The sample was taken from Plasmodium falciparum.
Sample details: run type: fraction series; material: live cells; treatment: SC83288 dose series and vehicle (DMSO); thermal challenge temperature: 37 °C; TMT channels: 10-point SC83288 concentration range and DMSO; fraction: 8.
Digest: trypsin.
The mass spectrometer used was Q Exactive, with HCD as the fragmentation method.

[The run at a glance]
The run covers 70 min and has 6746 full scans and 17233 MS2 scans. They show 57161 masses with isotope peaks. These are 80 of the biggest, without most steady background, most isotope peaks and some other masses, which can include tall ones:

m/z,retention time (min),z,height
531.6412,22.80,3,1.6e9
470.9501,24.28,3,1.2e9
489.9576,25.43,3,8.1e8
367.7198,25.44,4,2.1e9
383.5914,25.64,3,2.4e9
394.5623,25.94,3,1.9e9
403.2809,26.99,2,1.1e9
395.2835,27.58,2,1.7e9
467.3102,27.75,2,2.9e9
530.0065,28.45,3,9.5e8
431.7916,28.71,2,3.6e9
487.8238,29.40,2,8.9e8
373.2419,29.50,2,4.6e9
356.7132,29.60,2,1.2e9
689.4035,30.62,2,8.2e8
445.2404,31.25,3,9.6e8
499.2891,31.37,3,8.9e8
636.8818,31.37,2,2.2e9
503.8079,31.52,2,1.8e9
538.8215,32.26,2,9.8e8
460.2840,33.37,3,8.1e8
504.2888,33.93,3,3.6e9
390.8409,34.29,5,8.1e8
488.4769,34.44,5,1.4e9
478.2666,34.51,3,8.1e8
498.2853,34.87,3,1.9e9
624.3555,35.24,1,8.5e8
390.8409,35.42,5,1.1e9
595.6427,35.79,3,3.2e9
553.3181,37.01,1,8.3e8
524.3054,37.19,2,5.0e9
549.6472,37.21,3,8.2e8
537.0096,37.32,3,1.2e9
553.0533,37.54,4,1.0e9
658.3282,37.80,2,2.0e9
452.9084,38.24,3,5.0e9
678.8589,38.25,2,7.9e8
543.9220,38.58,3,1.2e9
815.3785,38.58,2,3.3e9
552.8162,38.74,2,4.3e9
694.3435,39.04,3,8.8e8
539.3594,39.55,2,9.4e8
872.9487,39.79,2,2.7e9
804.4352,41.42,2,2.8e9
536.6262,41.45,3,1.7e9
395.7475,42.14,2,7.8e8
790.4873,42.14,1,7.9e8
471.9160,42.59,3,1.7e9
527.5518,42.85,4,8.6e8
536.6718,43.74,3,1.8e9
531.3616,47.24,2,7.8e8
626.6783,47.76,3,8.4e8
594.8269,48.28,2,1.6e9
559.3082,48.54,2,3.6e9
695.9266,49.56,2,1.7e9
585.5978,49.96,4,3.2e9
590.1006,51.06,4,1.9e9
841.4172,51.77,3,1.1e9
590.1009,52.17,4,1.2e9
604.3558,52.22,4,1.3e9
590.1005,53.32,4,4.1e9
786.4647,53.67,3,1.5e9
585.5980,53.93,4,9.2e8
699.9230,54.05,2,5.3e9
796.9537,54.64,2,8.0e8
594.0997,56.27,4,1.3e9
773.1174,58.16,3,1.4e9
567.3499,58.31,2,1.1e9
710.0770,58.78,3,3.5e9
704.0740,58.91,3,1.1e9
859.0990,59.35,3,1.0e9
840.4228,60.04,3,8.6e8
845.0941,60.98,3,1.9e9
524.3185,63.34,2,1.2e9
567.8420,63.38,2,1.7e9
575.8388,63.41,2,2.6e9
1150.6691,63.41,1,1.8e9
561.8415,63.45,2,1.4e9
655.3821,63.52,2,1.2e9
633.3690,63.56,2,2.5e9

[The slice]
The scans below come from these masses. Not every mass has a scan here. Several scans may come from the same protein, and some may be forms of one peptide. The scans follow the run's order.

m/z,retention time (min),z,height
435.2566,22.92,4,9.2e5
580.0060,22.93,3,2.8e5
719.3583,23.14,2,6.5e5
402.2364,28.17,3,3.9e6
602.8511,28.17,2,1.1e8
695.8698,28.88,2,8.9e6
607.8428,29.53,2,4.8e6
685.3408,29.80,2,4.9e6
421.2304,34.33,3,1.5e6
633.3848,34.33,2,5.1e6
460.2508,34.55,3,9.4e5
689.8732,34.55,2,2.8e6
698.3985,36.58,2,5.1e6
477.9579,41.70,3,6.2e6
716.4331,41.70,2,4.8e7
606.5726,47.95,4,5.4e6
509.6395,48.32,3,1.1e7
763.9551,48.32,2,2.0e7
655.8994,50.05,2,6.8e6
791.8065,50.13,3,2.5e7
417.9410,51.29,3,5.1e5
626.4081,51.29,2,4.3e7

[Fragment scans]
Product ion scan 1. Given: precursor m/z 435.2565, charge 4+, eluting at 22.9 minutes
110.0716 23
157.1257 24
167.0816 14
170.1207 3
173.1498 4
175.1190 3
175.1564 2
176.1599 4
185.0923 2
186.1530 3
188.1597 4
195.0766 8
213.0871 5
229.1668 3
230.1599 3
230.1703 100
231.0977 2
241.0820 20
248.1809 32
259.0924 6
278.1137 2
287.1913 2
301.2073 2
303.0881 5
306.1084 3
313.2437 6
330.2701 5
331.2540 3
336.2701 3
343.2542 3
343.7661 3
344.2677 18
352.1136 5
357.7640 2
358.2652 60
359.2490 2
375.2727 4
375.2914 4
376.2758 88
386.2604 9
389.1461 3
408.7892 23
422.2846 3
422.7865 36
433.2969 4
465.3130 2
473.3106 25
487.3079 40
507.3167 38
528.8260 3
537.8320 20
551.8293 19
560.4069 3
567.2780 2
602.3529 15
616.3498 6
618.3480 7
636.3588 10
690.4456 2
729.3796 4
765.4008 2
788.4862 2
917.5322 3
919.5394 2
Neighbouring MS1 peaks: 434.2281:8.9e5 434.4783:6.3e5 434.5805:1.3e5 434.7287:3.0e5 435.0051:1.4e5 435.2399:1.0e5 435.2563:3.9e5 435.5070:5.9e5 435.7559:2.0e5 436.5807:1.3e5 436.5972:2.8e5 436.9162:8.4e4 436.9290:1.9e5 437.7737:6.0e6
Sequence: [TMT6plex]-KK[TMT6plex]EEEEMK[TMT6plex], probability 0.95
From: Hsp70-Hsp90 organising protein (HOP, Q8ILC1)
Peak identities: 230.17 [cleaved tag]; 231.10 [int(EE-CO)]; 241.08 [int(EE-H2O)]; 259.09 [int(EE)]; 330.27 [a1]; 358.27 [b1]; 359.25 [y1-NH3]; 376.28 [y1]; 422.79 [b3²⁺]; 487.31 [b4²⁺]; 507.32 [y2]; 551.83 [b5²⁺]; 616.35 [b6²⁺]; 618.35 [y3-H2O]; 636.36 [y3]; 765.40 [y4]

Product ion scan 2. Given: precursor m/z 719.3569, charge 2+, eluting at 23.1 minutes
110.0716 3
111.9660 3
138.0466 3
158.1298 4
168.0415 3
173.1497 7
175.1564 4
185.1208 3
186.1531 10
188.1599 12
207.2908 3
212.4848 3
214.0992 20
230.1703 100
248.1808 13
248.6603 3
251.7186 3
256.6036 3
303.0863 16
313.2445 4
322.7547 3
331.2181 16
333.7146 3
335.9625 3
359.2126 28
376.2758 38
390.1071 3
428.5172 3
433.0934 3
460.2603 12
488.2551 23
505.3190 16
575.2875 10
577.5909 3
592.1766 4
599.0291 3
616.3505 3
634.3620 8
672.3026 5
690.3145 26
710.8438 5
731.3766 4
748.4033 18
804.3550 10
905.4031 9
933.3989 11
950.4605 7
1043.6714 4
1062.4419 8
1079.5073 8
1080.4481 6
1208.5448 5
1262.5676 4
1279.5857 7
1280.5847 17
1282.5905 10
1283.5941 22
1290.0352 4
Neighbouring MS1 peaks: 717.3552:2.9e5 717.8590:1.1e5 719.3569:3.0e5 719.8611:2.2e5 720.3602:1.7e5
Sequence: [TMT6plex]-EESDNEEK[TMT6plex], probability 0.95
From: Uncharacterized protein (PF3D7_0903600.1, A0A143ZVB6)
Peak identities: 230.17 [cleaved tag]; 331.22 [a1]; 359.21 [b1]; 376.28 [y1]; 460.26 [a2]; 488.26 [b2]; 505.32 [y2]; 575.29 [b3]; 616.35 [y3-H2O]; 634.36 [y3]; 672.30 [b4-H2O]; 690.31 [b4]; 710.84 [p-NH3²⁺]; 731.38 [y4-NH3]; 748.40 [y4]; 804.36 [b5]; 905.40 [a6]; 933.40 [b6]; 950.46 [y6]; 1062.44 [b7]; 1079.51 [y7]

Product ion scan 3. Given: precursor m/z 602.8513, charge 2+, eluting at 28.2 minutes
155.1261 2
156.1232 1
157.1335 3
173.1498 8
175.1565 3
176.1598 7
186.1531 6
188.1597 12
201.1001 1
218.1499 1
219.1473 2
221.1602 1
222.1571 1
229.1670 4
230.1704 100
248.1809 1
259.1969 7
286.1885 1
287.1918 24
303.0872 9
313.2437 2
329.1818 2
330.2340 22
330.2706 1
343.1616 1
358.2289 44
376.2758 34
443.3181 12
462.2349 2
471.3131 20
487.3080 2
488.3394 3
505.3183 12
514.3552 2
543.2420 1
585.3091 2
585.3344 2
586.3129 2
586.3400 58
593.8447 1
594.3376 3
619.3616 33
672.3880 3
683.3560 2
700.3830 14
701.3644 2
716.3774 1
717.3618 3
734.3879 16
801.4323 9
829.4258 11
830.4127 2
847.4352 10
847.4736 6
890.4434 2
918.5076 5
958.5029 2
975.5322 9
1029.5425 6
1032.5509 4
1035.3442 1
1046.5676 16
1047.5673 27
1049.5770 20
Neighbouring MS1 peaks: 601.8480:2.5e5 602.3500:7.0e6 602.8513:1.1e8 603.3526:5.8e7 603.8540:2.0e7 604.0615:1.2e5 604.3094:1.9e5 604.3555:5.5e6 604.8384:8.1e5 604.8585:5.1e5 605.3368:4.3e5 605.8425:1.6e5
Sequence: [TMT6plex]-GAIDNEK[TMT6plex], probability 0.99
From: Small ribosomal subunit protein uS10 (PF3D7_1003500, Q8IK02)
Peak identities: 230.17 [cleaved tag]; 259.20 [a1]; 287.19 [b1]; 330.23 [a2]; 343.16 [int(IDN)]; 358.23 [b2]; 376.28 [y1]; 443.32 [a3]; 471.31 [b3]; 487.31 [y2-H2O]; 505.32 [y2]; 586.34 [b4]; 593.84 [p-H2O²⁺]; 594.34 [p-NH3²⁺]; 619.36 [y3]; 672.39 [a5]; 683.36 [b5-NH3]; 700.38 [b5]; 716.38 [y4-H2O]; 717.36 [y4-NH3]; 734.39 [y4]; 801.43 [a6]; 829.43 [b6]; 847.47 [y5]; 918.51 [y6]

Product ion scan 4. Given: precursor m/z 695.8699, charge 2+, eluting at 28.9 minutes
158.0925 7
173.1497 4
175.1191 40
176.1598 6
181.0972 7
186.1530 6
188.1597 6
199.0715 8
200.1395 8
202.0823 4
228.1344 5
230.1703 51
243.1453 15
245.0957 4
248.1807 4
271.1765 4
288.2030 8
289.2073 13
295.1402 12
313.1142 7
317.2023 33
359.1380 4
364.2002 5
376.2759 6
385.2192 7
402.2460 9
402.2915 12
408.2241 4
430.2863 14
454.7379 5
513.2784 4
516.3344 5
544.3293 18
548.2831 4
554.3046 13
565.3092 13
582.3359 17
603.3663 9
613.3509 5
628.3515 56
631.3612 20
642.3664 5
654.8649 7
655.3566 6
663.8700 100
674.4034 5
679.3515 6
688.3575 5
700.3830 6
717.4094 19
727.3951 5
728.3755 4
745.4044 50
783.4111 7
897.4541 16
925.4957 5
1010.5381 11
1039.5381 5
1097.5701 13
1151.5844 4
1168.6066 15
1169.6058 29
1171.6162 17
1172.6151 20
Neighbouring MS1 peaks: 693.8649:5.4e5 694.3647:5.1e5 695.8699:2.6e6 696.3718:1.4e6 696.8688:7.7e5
Sequence: [TMT6plex]-SINSNPM[Oxidation]NIR, probability 0.98
From: Hsp70-Hsp90 organising protein (HOP, Q8ILC1)
Peak identities: 158.09 [y1-NH3]; 175.12 [y1]; 230.17 [cleaved tag]; 271.18 [y2-NH3]; 288.20 [y2]; 289.21 [a1]; 317.20 [b1]; 359.14 [int(NPM[Oxidation])]; 385.22 [y3-NH3]; 402.25 [y3]; 402.29 [a2]; 430.29 [b2]; 516.33 [a3]; 544.33 [b3]; 582.34 [y5-CH4SO]; 603.37 [a4]; 613.35 [b4-H2O]; 631.36 [b4]; 663.87 [p-CH4SO²⁺]; 717.41 [a5]; 727.40 [b5-H2O]; 728.38 [b5-NH3]; 745.40 [b5]; 783.41 [y7-CH4SO]; 897.45 [y8-CH4SO]; 925.50 [b7-CH4SO]; 1010.54 [y9-CH4SO]; 1039.54 [b8-CH4SO]

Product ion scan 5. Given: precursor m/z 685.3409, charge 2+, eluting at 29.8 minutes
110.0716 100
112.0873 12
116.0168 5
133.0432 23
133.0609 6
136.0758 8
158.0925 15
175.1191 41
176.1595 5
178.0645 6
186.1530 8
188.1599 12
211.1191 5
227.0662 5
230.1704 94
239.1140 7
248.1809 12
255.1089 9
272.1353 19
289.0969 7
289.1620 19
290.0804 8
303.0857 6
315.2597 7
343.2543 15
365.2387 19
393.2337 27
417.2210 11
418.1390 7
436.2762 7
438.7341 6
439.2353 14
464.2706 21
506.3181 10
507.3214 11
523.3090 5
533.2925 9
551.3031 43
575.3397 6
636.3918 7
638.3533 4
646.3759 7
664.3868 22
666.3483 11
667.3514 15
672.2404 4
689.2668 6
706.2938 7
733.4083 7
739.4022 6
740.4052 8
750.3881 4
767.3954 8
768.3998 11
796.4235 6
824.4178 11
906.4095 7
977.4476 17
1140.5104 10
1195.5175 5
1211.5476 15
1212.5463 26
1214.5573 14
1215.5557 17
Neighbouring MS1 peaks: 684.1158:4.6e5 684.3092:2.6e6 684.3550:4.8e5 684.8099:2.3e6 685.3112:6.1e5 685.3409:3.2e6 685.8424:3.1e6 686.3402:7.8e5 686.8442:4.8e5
Sequence: [TMT6plex]-YASIC[Carbamidomethyl]Q[Deamidated]QNR, probability 0.80; alternatively [TMT6plex]-YASIC[Carbamidomethyl]QQ[Deamidated]NR, probability 0.20
The site of the modification is ambiguous.
From: Fructose-bisphosphate aldolase (FBPA, P14223)
Peak identities under the best match: 112.09 [imm R-NH3]; 133.04 [imm C(cam)]; 136.08 [imm Y]; 158.09 [y1-NH3]; 175.12 [y1]; 230.17 [cleaved tag]; 272.14 [y2-NH3]; 289.16 [y2]; 365.24 [a1]; 393.23 [b1]; 417.22 [y3]; 418.14 [int(C[Carbamidomethyl]Q[Deamidated]Q)]; 436.28 [a2]; 464.27 [b2]; 523.31 [a3]; 533.29 [b3-H2O]; 551.30 [b3]; 636.39 [a4]; 646.38 [b4-H2O]; 664.39 [b4]; 689.27 [y5-NH3]; 706.29 [y5]; 796.42 [a5]; 824.42 [b5]; 906.41 [y7]; 977.45 [y8]

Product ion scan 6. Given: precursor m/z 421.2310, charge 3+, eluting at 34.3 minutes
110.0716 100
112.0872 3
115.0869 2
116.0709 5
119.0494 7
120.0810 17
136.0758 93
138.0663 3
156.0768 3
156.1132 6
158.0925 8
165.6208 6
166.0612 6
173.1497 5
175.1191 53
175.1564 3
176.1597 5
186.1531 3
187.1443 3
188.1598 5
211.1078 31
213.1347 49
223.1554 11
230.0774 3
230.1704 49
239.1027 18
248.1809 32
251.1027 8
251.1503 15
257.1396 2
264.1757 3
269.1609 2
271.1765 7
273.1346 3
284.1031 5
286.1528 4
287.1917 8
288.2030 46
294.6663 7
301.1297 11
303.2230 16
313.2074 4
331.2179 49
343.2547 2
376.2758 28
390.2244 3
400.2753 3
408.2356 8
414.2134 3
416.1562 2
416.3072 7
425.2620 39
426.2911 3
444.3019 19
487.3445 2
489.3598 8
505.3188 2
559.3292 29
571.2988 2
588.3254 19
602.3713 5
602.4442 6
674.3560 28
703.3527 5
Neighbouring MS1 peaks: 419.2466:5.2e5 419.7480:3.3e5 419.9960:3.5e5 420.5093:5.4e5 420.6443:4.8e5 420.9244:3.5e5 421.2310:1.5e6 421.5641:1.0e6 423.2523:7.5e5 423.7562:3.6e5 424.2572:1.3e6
Sequence: [TMT6plex]-TLDN[Deamidated]YHLR, probability 0.99
From: Small ribosomal subunit protein eS1 (RPS3A, O97313)
Peak identities: 110.07 [imm H]; 112.09 [imm R-NH3]; 136.08 [imm Y]; 158.09 [y1-NH3]; 175.12 [y1]; 213.13 [y3²⁺]; 223.16 [int(HL-CO)]; 230.17 [cleaved tag]; 251.15 [int(HL)]; 271.18 [y2-NH3]; 273.13 [int(YH-CO)]; 286.15 [y4-NH3²⁺]; 288.20 [y2]; 294.67 [y4²⁺]; 301.13 [int(YH)]; 303.22 [a1]; 331.22 [b1]; 408.24 [y3-NH3]; 414.21 [int(YHL)]; 416.16 [int(N[Deamidated]YH)]; 416.31 [a2]; 425.26 [y3]; 426.29 [b2-H2O]; 444.30 [b2]; 559.33 [b3]; 571.30 [y4-NH3]; 588.33 [y4]; 674.36 [b4]; 703.35 [y5]

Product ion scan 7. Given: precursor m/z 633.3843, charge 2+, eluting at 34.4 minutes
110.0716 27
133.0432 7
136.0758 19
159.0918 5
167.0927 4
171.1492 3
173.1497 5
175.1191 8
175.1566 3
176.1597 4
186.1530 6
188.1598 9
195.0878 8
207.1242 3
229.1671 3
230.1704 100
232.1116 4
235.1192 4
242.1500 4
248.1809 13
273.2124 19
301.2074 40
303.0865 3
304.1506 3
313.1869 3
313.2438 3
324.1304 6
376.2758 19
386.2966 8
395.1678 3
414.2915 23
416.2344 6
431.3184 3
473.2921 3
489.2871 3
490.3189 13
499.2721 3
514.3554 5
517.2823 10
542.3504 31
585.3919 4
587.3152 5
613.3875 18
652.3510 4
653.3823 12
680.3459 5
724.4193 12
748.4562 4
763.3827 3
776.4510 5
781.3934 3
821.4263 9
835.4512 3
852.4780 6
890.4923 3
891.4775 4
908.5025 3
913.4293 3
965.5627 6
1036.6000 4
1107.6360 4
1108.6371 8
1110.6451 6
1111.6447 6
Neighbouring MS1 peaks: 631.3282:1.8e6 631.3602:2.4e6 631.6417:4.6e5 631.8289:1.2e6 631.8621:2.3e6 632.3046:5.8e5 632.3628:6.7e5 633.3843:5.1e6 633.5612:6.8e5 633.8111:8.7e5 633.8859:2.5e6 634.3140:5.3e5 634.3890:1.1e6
Sequence: [TMT6plex]-ALQAYNK[TMT6plex], probability 0.99
From: Hsp70-Hsp90 organising protein (HOP, Q8ILC1)
Peak identities: 136.08 [imm Y]; 230.17 [cleaved tag]; 242.15 [int(LQ)]; 273.21 [a1]; 301.21 [b1]; 313.19 [int(LQA)]; 376.28 [y1]; 386.30 [a2]; 414.29 [b2]; 473.29 [y2-NH3]; 490.32 [y2]; 514.36 [a3]; 542.35 [b3]; 585.39 [a4]; 613.39 [b4]; 653.38 [y3]; 724.42 [y4]; 748.46 [a5]; 776.45 [b5]; 835.45 [y5-NH3]; 852.48 [y5]; 890.49 [b6]; 965.56 [y6]

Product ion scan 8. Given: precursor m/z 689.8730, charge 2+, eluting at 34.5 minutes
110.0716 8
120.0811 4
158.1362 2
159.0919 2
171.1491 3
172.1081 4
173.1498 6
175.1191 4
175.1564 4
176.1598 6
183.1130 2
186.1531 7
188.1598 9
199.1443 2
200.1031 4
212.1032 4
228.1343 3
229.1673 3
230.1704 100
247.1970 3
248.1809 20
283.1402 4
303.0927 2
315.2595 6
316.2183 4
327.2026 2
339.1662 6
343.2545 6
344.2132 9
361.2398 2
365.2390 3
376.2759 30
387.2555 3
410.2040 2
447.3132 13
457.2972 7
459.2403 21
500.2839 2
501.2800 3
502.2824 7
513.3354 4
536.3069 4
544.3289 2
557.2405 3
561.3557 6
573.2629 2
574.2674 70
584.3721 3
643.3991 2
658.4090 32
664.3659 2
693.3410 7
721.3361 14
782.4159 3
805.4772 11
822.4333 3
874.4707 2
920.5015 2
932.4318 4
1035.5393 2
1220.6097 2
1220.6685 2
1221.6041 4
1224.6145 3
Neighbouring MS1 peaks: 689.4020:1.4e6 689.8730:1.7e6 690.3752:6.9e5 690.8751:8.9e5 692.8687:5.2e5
Sequence: [TMT6plex]-NN[Deamidated]DFPNAK[TMT6plex], probability 0.99
From: Hsp70-Hsp90 organising protein (HOP, Q8ILC1)
Peak identities: 120.08 [imm F]; 212.10 [int(PN)]; 230.17 [cleaved tag]; 283.14 [int(PNA)]; 316.22 [a1]; 344.21 [b1]; 376.28 [y1]; 447.31 [y2]; 459.24 [b2]; 544.33 [y3-NH3]; 557.24 [b3-NH3]; 561.36 [y3]; 574.27 [b3]; 658.41 [y4]; 693.34 [a4]; 721.34 [b4]; 805.48 [y5]; 920.50 [y6]; 932.43 [b6]; 1035.54 [y7]

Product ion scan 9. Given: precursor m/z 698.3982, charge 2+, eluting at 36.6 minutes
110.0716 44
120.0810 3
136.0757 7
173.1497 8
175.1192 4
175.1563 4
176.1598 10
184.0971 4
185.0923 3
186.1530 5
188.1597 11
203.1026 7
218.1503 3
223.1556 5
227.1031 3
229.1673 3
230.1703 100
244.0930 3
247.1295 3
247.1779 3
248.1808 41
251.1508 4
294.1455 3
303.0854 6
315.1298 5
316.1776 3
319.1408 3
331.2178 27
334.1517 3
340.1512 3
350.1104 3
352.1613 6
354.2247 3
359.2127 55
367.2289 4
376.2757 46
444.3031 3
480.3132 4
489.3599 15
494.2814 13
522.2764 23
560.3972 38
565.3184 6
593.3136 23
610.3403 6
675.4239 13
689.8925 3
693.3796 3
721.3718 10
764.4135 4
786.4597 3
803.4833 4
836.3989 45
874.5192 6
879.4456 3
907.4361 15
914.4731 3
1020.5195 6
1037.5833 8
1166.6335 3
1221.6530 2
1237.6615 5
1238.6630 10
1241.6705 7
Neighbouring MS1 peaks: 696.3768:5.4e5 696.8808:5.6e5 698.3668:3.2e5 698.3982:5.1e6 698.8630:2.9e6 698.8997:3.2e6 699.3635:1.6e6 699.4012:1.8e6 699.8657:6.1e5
Sequence: [TMT6plex]-EYAQDALK[TMT6plex], probability 0.99
From: Aspartyl aminopeptidase (M18AAP, Q8I2J3)
Peak identities: 136.08 [imm Y]; 230.17 [cleaved tag]; 244.09 [int(QD)]; 315.13 [int(AQD)]; 331.22 [a1]; 359.21 [b1]; 376.28 [y1]; 489.36 [y2]; 494.28 [a2]; 522.28 [b2]; 560.40 [y3]; 565.32 [a3]; 593.31 [b3]; 675.42 [y4]; 693.38 [a4]; 721.37 [b4]; 786.46 [y5-NH3]; 803.48 [y5]; 836.40 [b5]; 874.52 [y6]; 879.45 [a6]; 907.44 [b6]; 1020.52 [b7]; 1037.58 [y7]

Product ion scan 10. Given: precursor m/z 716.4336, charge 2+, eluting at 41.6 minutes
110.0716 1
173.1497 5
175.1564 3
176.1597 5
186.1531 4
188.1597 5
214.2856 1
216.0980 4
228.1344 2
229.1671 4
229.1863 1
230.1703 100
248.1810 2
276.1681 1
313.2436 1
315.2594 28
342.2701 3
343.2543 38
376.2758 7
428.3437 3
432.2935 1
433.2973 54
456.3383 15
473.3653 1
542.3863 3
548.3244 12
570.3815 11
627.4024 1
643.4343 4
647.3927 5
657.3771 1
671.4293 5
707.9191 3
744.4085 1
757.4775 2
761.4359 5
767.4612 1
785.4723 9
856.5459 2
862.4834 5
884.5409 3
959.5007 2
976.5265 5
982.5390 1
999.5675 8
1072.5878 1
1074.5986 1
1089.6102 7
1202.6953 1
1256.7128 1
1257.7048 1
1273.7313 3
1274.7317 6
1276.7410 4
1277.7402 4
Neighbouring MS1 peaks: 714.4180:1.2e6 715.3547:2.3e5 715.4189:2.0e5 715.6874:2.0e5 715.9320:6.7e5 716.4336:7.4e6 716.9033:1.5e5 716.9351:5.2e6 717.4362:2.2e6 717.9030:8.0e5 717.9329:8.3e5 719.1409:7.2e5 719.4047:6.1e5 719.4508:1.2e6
Sequence: [TMT6plex]-ILNTNVDGK[TMT6plex], probability 0.99
From: 40S ribosomal protein S18, putative (PF3D7_1126200, Q8IIA2)
Peak identities: 216.10 [int(NT)]; 228.13 [int(LN)]; 230.17 [cleaved tag]; 315.26 [a1]; 343.25 [b1]; 376.28 [y1]; 428.34 [a2]; 433.30 [y2]; 456.34 [b2]; 542.39 [a3]; 548.32 [y3]; 570.38 [b3]; 643.43 [a4]; 647.39 [y4]; 671.43 [b4]; 707.92 [p-NH3²⁺]; 744.41 [y5-NH3]; 757.48 [a5]; 761.44 [y5]; 767.46 [b5-H2O]; 785.47 [b5]; 856.55 [a6]; 862.48 [y6]; 884.54 [b6]; 959.50 [y7-NH3]; 976.53 [y7]; 982.54 [b7-NH3]; 999.57 [b7]; 1072.59 [y8-NH3]; 1089.61 [y8]

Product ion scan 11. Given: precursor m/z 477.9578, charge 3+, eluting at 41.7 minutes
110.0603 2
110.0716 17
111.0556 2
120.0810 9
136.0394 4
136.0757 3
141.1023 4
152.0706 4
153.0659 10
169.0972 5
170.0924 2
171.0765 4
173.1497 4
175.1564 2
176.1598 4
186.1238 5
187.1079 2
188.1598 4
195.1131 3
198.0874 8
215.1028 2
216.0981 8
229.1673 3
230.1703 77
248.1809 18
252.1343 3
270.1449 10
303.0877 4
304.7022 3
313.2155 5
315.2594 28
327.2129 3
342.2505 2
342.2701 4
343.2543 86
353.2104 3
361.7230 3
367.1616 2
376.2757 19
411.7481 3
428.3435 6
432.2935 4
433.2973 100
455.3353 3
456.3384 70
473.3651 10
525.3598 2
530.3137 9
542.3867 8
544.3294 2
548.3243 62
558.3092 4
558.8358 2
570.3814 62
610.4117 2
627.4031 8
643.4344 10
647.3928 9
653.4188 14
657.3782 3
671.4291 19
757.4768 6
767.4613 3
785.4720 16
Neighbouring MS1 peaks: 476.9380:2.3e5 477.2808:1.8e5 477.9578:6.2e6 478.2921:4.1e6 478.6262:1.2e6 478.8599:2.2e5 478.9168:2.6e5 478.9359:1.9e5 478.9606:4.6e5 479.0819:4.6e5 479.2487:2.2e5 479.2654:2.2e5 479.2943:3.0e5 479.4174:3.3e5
Same neutral mass as scan 10, at another charge and at about the same time. The peaks in common include scan 10's b2, b3, b4, b5, y1, y2, y3 and y4.
Sequence: [TMT6plex]-ILNTNVDGK[TMT6plex], probability 0.99
From: 40S ribosomal protein S18, putative (PF3D7_1126200, Q8IIA2)
Peak identities: 187.11 [int(VD-CO)]; 198.09 [int(NT-H2O)]; 215.10 [int(VD)]; 216.10 [int(NT)]; 230.17 [cleaved tag]; 315.26 [a1]; 343.25 [b1]; 376.28 [y1]; 428.34 [a2]; 433.30 [y2]; 456.34 [b2]; 530.31 [y3-H2O]; 542.39 [a3]; 548.32 [y3]; 570.38 [b3]; 643.43 [a4]; 647.39 [y4]; 653.42 [b4-H2O]; 671.43 [b4]; 757.48 [a5]; 767.46 [b5-H2O]; 785.47 [b5]

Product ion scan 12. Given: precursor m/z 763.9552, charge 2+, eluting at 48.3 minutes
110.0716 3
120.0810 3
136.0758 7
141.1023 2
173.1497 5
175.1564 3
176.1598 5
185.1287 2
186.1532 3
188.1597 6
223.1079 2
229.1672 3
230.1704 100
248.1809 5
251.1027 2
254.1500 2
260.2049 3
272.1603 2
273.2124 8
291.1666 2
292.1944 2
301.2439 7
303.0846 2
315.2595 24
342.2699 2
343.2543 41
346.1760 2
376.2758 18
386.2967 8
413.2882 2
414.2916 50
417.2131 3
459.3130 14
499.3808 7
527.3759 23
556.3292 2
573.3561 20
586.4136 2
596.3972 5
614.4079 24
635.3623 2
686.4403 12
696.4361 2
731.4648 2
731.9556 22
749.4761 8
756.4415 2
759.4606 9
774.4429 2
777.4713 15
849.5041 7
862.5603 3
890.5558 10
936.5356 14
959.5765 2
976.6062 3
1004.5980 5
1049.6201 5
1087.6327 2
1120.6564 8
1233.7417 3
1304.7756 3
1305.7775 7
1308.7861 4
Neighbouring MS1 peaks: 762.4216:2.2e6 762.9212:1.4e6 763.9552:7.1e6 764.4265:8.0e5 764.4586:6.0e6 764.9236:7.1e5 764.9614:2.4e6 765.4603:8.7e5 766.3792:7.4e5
Sequence: [TMT6plex]-LAISYINM[Oxidation]K[TMT6plex], probability 0.99
From: Hsp70-Hsp90 organising protein (HOP, Q8ILC1)
Peak identities: 136.08 [imm Y]; 185.13 [int(AI)]; 223.11 [int(SY-CO)]; 230.17 [cleaved tag]; 251.10 [int(SY)]; 254.15 [int(AIS-H2O)]; 272.16 [int(AIS)]; 315.26 [a1]; 343.25 [b1]; 376.28 [y1]; 386.30 [a2]; 414.29 [b2]; 459.31 [y2-CH4SO]; 499.38 [a3]; 527.38 [b3]; 573.36 [y3-CH4SO]; 586.41 [a4]; 596.40 [b4-H2O]; 614.41 [b4]; 686.44 [y4-CH4SO]; 731.96 [p-CH4SO²⁺]; 749.48 [a5]; 759.46 [b5-H2O]; 777.47 [b5]; 849.50 [y5-CH4SO]; 862.56 [a6]; 890.56 [b6]; 936.54 [y6-CH4SO]; 976.61 [a7]; 1004.60 [b7]; 1049.62 [y7-CH4SO]; 1087.63 [b8-CH4SO]; 1120.66 [y8-CH4SO]

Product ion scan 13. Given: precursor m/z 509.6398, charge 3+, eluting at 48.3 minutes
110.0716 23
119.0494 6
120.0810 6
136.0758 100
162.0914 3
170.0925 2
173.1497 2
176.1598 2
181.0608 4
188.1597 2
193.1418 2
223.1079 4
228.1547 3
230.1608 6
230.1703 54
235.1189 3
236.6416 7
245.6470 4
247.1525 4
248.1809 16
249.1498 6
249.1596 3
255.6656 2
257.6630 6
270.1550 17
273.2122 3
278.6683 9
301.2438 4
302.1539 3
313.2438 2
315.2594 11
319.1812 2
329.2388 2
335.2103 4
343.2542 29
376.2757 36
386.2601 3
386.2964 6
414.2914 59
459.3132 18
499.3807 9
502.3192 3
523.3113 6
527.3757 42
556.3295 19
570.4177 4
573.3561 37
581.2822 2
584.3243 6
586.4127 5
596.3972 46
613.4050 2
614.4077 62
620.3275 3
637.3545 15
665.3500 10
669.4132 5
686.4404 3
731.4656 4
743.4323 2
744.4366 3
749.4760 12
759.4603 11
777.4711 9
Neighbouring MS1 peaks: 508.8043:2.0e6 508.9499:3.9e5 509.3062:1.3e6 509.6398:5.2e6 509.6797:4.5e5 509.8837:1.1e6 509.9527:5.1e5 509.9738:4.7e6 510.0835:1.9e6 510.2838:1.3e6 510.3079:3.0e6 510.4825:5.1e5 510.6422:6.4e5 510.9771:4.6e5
The same neutral mass as scan 12, in a different charge state and at about the same time. Recurring here: scan 12's b1, b2, b3, b4, b5 and y1.
Sequence: [TMT6plex]-LAISYINM[Oxidation]K[TMT6plex], probability 0.99
From: Hsp70-Hsp90 organising protein (HOP, Q8ILC1)
Peak identities: 136.08 [imm Y]; 230.17 [cleaved tag]; 315.26 [a1]; 319.18 [y3²⁺]; 343.25 [b1]; 376.28 [y1]; 386.30 [a2]; 414.29 [b2]; 459.31 [y2-CH4SO]; 499.38 [a3]; 523.31 [y2]; 527.38 [b3]; 573.36 [y3-CH4SO]; 586.41 [a4]; 596.40 [b4-H2O]; 614.41 [b4]; 620.33 [y3-NH3]; 637.35 [y3]; 686.44 [y4-CH4SO]; 749.48 [a5]; 759.46 [b5-H2O]; 777.47 [b5]

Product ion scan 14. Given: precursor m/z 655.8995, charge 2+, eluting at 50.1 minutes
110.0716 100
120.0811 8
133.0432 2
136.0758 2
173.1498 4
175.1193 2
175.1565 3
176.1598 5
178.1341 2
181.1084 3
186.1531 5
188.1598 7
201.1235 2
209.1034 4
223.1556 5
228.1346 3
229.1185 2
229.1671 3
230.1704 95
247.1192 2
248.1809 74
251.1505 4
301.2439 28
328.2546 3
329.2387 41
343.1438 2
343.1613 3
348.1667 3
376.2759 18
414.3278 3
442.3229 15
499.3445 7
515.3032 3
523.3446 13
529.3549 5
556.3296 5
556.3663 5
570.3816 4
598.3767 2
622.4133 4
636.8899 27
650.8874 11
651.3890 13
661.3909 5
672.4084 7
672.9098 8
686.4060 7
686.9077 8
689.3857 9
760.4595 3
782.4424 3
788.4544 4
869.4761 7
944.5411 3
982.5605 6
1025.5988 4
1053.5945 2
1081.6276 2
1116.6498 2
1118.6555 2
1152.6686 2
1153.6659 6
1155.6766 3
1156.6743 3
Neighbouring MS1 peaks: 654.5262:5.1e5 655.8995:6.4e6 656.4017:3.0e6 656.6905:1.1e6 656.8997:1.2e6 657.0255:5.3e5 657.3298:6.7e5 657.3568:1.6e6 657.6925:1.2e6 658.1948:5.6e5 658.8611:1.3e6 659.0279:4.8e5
Sequence: [TMT6plex]-VLSC[Carbamidomethyl]VFK[TMT6plex], probability 0.99
From: Fructose-bisphosphate aldolase (FBPA, P14223)
Peak identities: 120.08 [imm F]; 133.04 [imm C(cam)]; 230.17 [cleaved tag]; 301.24 [a1]; 329.24 [b1]; 376.28 [y1]; 414.33 [a2]; 442.32 [b2]; 523.34 [y2]; 529.35 [b3]; 622.41 [y3]; 661.39 [a4]; 689.39 [b4]; 760.46 [a5]; 782.44 [y4]; 788.45 [b5]; 869.48 [y5]; 982.56 [y6]

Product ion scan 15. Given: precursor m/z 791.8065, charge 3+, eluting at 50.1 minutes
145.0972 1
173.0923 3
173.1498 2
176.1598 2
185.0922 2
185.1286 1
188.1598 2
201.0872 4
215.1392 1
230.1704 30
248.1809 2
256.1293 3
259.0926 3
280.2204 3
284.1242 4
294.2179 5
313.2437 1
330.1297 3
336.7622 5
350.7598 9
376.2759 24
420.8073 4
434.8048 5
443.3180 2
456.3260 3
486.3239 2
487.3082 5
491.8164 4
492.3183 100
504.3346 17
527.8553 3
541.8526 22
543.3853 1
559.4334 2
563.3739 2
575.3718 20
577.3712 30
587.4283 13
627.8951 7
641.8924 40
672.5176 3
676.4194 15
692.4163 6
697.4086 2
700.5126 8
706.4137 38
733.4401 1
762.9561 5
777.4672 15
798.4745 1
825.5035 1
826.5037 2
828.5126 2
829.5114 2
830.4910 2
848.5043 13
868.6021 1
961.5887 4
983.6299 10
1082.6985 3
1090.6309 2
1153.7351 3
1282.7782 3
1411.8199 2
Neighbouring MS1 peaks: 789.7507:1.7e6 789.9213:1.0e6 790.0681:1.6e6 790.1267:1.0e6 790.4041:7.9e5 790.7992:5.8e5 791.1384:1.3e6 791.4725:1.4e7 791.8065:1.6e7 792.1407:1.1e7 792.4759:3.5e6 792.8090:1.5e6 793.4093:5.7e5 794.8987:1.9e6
Sequence: [TMT6plex]-K[TMT6plex]LPADVAEELATTAQK[TMT6plex] picked at isotope +1, probability 0.99
From: Fructose-bisphosphate aldolase (FBPA, P14223)
Peak identities: 145.10 [int(AT-CO)]; 173.09 [int(AT)]; 185.13 [int(LA)]; 201.09 [int(AE)]; 230.17 [cleaved tag]; 259.09 [int(EE)]; 284.12 [int(PAD)]; 294.22 [b1²⁺]; 330.13 [int(AEE)]; 350.76 [b2²⁺]; 376.28 [y1]; 434.80 [b4²⁺]; 486.32 [y2-H2O]; 487.31 [y2-NH3]; 492.32 [b5²⁺]; 504.33 [y2]; 541.85 [b6²⁺]; 559.43 [a1]; 575.37 [y3]; 577.37 [b7²⁺]; 587.43 [b1]; 641.89 [b8²⁺]; 672.52 [a2]; 676.42 [y4]; 697.41 [b9-H2O²⁺]; 700.51 [b2]; 706.41 [b9²⁺]; 762.96 [b10²⁺]; 777.47 [y5]; 798.47 [b11²⁺]; 830.49 [y6-H2O]; 848.50 [y6]; 868.60 [b4]; 961.59 [y7]; 983.63 [b5]; 1082.70 [b6]; 1090.63 [y8]; 1153.74 [b7]; 1282.78 [b8]; 1411.82 [b9]

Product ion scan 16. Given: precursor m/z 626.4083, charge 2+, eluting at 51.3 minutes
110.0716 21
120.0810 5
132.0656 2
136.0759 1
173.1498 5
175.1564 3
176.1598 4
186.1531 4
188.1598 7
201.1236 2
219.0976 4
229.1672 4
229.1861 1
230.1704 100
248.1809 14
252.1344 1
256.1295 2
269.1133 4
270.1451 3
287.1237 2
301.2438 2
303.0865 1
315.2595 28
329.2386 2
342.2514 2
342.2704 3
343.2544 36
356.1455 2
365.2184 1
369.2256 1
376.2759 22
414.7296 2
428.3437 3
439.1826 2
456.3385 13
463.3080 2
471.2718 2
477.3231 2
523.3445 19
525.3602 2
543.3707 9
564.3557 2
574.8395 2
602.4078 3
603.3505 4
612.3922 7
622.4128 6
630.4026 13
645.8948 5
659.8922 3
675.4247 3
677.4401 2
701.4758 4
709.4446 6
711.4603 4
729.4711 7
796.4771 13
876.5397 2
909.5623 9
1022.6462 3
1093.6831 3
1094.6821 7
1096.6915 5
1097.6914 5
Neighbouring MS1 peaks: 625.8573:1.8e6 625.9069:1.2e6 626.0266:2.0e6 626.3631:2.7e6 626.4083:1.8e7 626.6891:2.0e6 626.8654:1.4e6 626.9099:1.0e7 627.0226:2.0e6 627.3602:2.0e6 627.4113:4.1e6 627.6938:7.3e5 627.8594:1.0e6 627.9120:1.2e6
Sequence: [TMT6plex]-IISSVFK[TMT6plex], probability 0.99
From: Aspartyl aminopeptidase (M18AAP, Q8I2J3)
Peak identities: 120.08 [imm F]; 201.12 [int(IS)]; 230.17 [cleaved tag]; 315.26 [a1]; 343.25 [b1]; 376.28 [y1]; 428.34 [a2]; 456.34 [b2]; 523.34 [y2]; 525.36 [b3-H2O]; 543.37 [b3]; 602.41 [a4]; 612.39 [b4-H2O]; 622.41 [y3]; 630.40 [b4]; 701.48 [a5]; 709.44 [y4]; 711.46 [b5-H2O]; 729.47 [b5]; 796.48 [y5]; 876.54 [b6]; 909.56 [y6]

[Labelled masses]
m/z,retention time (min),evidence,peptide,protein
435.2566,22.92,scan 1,[TMT6plex]-KK[TMT6plex]EEEEMK[TMT6plex],HOP
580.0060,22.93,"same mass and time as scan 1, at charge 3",[TMT6plex]-KK[TMT6plex]EEEEMK[TMT6plex],HOP
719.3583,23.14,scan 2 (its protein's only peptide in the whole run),[TMT6plex]-EESDNEEK[TMT6plex],Uncharacterized protein (A0A143ZVB6) (rests on one peptide)
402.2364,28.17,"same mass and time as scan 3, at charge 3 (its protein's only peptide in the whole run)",[TMT6plex]-GAIDNEK[TMT6plex],Small ribosomal subunit protein uS10 (Q8IK02) (rests on one peptide)
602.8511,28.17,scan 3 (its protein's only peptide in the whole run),[TMT6plex]-GAIDNEK[TMT6plex],Small ribosomal subunit protein uS10 (Q8IK02) (rests on one peptide)
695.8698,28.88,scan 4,[TMT6plex]-SINSNPM[Oxidation]NIR,HOP
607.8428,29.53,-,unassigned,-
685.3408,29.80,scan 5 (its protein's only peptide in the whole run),[TMT6plex]-YASIC[Carbamidomethyl]Q[Deamidated]QNR (site uncertain),FBPA (rests on one peptide)
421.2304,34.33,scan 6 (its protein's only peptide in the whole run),[TMT6plex]-TLDN[Deamidated]YHLR,RPS3A (rests on one peptide)
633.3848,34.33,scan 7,[TMT6plex]-ALQAYNK[TMT6plex],HOP
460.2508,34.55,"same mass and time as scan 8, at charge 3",[TMT6plex]-NN[Deamidated]DFPNAK[TMT6plex],HOP
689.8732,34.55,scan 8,[TMT6plex]-NN[Deamidated]DFPNAK[TMT6plex],HOP
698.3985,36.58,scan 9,[TMT6plex]-EYAQDALK[TMT6plex],M18AAP
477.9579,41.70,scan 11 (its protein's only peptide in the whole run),[TMT6plex]-ILNTNVDGK[TMT6plex],"40S ribosomal protein S18, putative (Q8IIA2) (rests on one peptide)"
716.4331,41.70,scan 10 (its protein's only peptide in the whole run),[TMT6plex]-ILNTNVDGK[TMT6plex],"40S ribosomal protein S18, putative (Q8IIA2) (rests on one peptide)"
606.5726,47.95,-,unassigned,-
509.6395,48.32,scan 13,[TMT6plex]-LAISYINM[Oxidation]K[TMT6plex],HOP
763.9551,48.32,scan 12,[TMT6plex]-LAISYINM[Oxidation]K[TMT6plex],HOP
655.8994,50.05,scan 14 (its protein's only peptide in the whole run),[TMT6plex]-VLSC[Carbamidomethyl]VFK[TMT6plex],FBPA (rests on one peptide)
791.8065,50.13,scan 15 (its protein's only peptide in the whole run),[TMT6plex]-K[TMT6plex]LPADVAEELATTAQK[TMT6plex] picked at isotope +1,FBPA (rests on one peptide)
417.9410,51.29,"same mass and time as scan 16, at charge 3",[TMT6plex]-IISSVFK[TMT6plex],M18AAP
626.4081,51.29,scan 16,[TMT6plex]-IISSVFK[TMT6plex],M18AAP

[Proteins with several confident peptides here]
- Scans 1, 4, 7, 8, 12 and 13: 5 peptides of Hsp70-Hsp90 organising protein (HOP, Q8ILC1). These scans cover residues 163-172, 225-232, 324-332, 391-398 and 465-471 of its 564 residues.
- Scans 5, 14 and 15: 3 peptides of Fructose-bisphosphate aldolase (FBPA, P14223). These scans cover residues 13-28, 181-189 and 216-222 of its 369 residues.
- Scans 9 and 16: 2 peptides of Aspartyl aminopeptidase (M18AAP, Q8I2J3). These scans cover residues 7-14 and 401-407 of its 570 residues.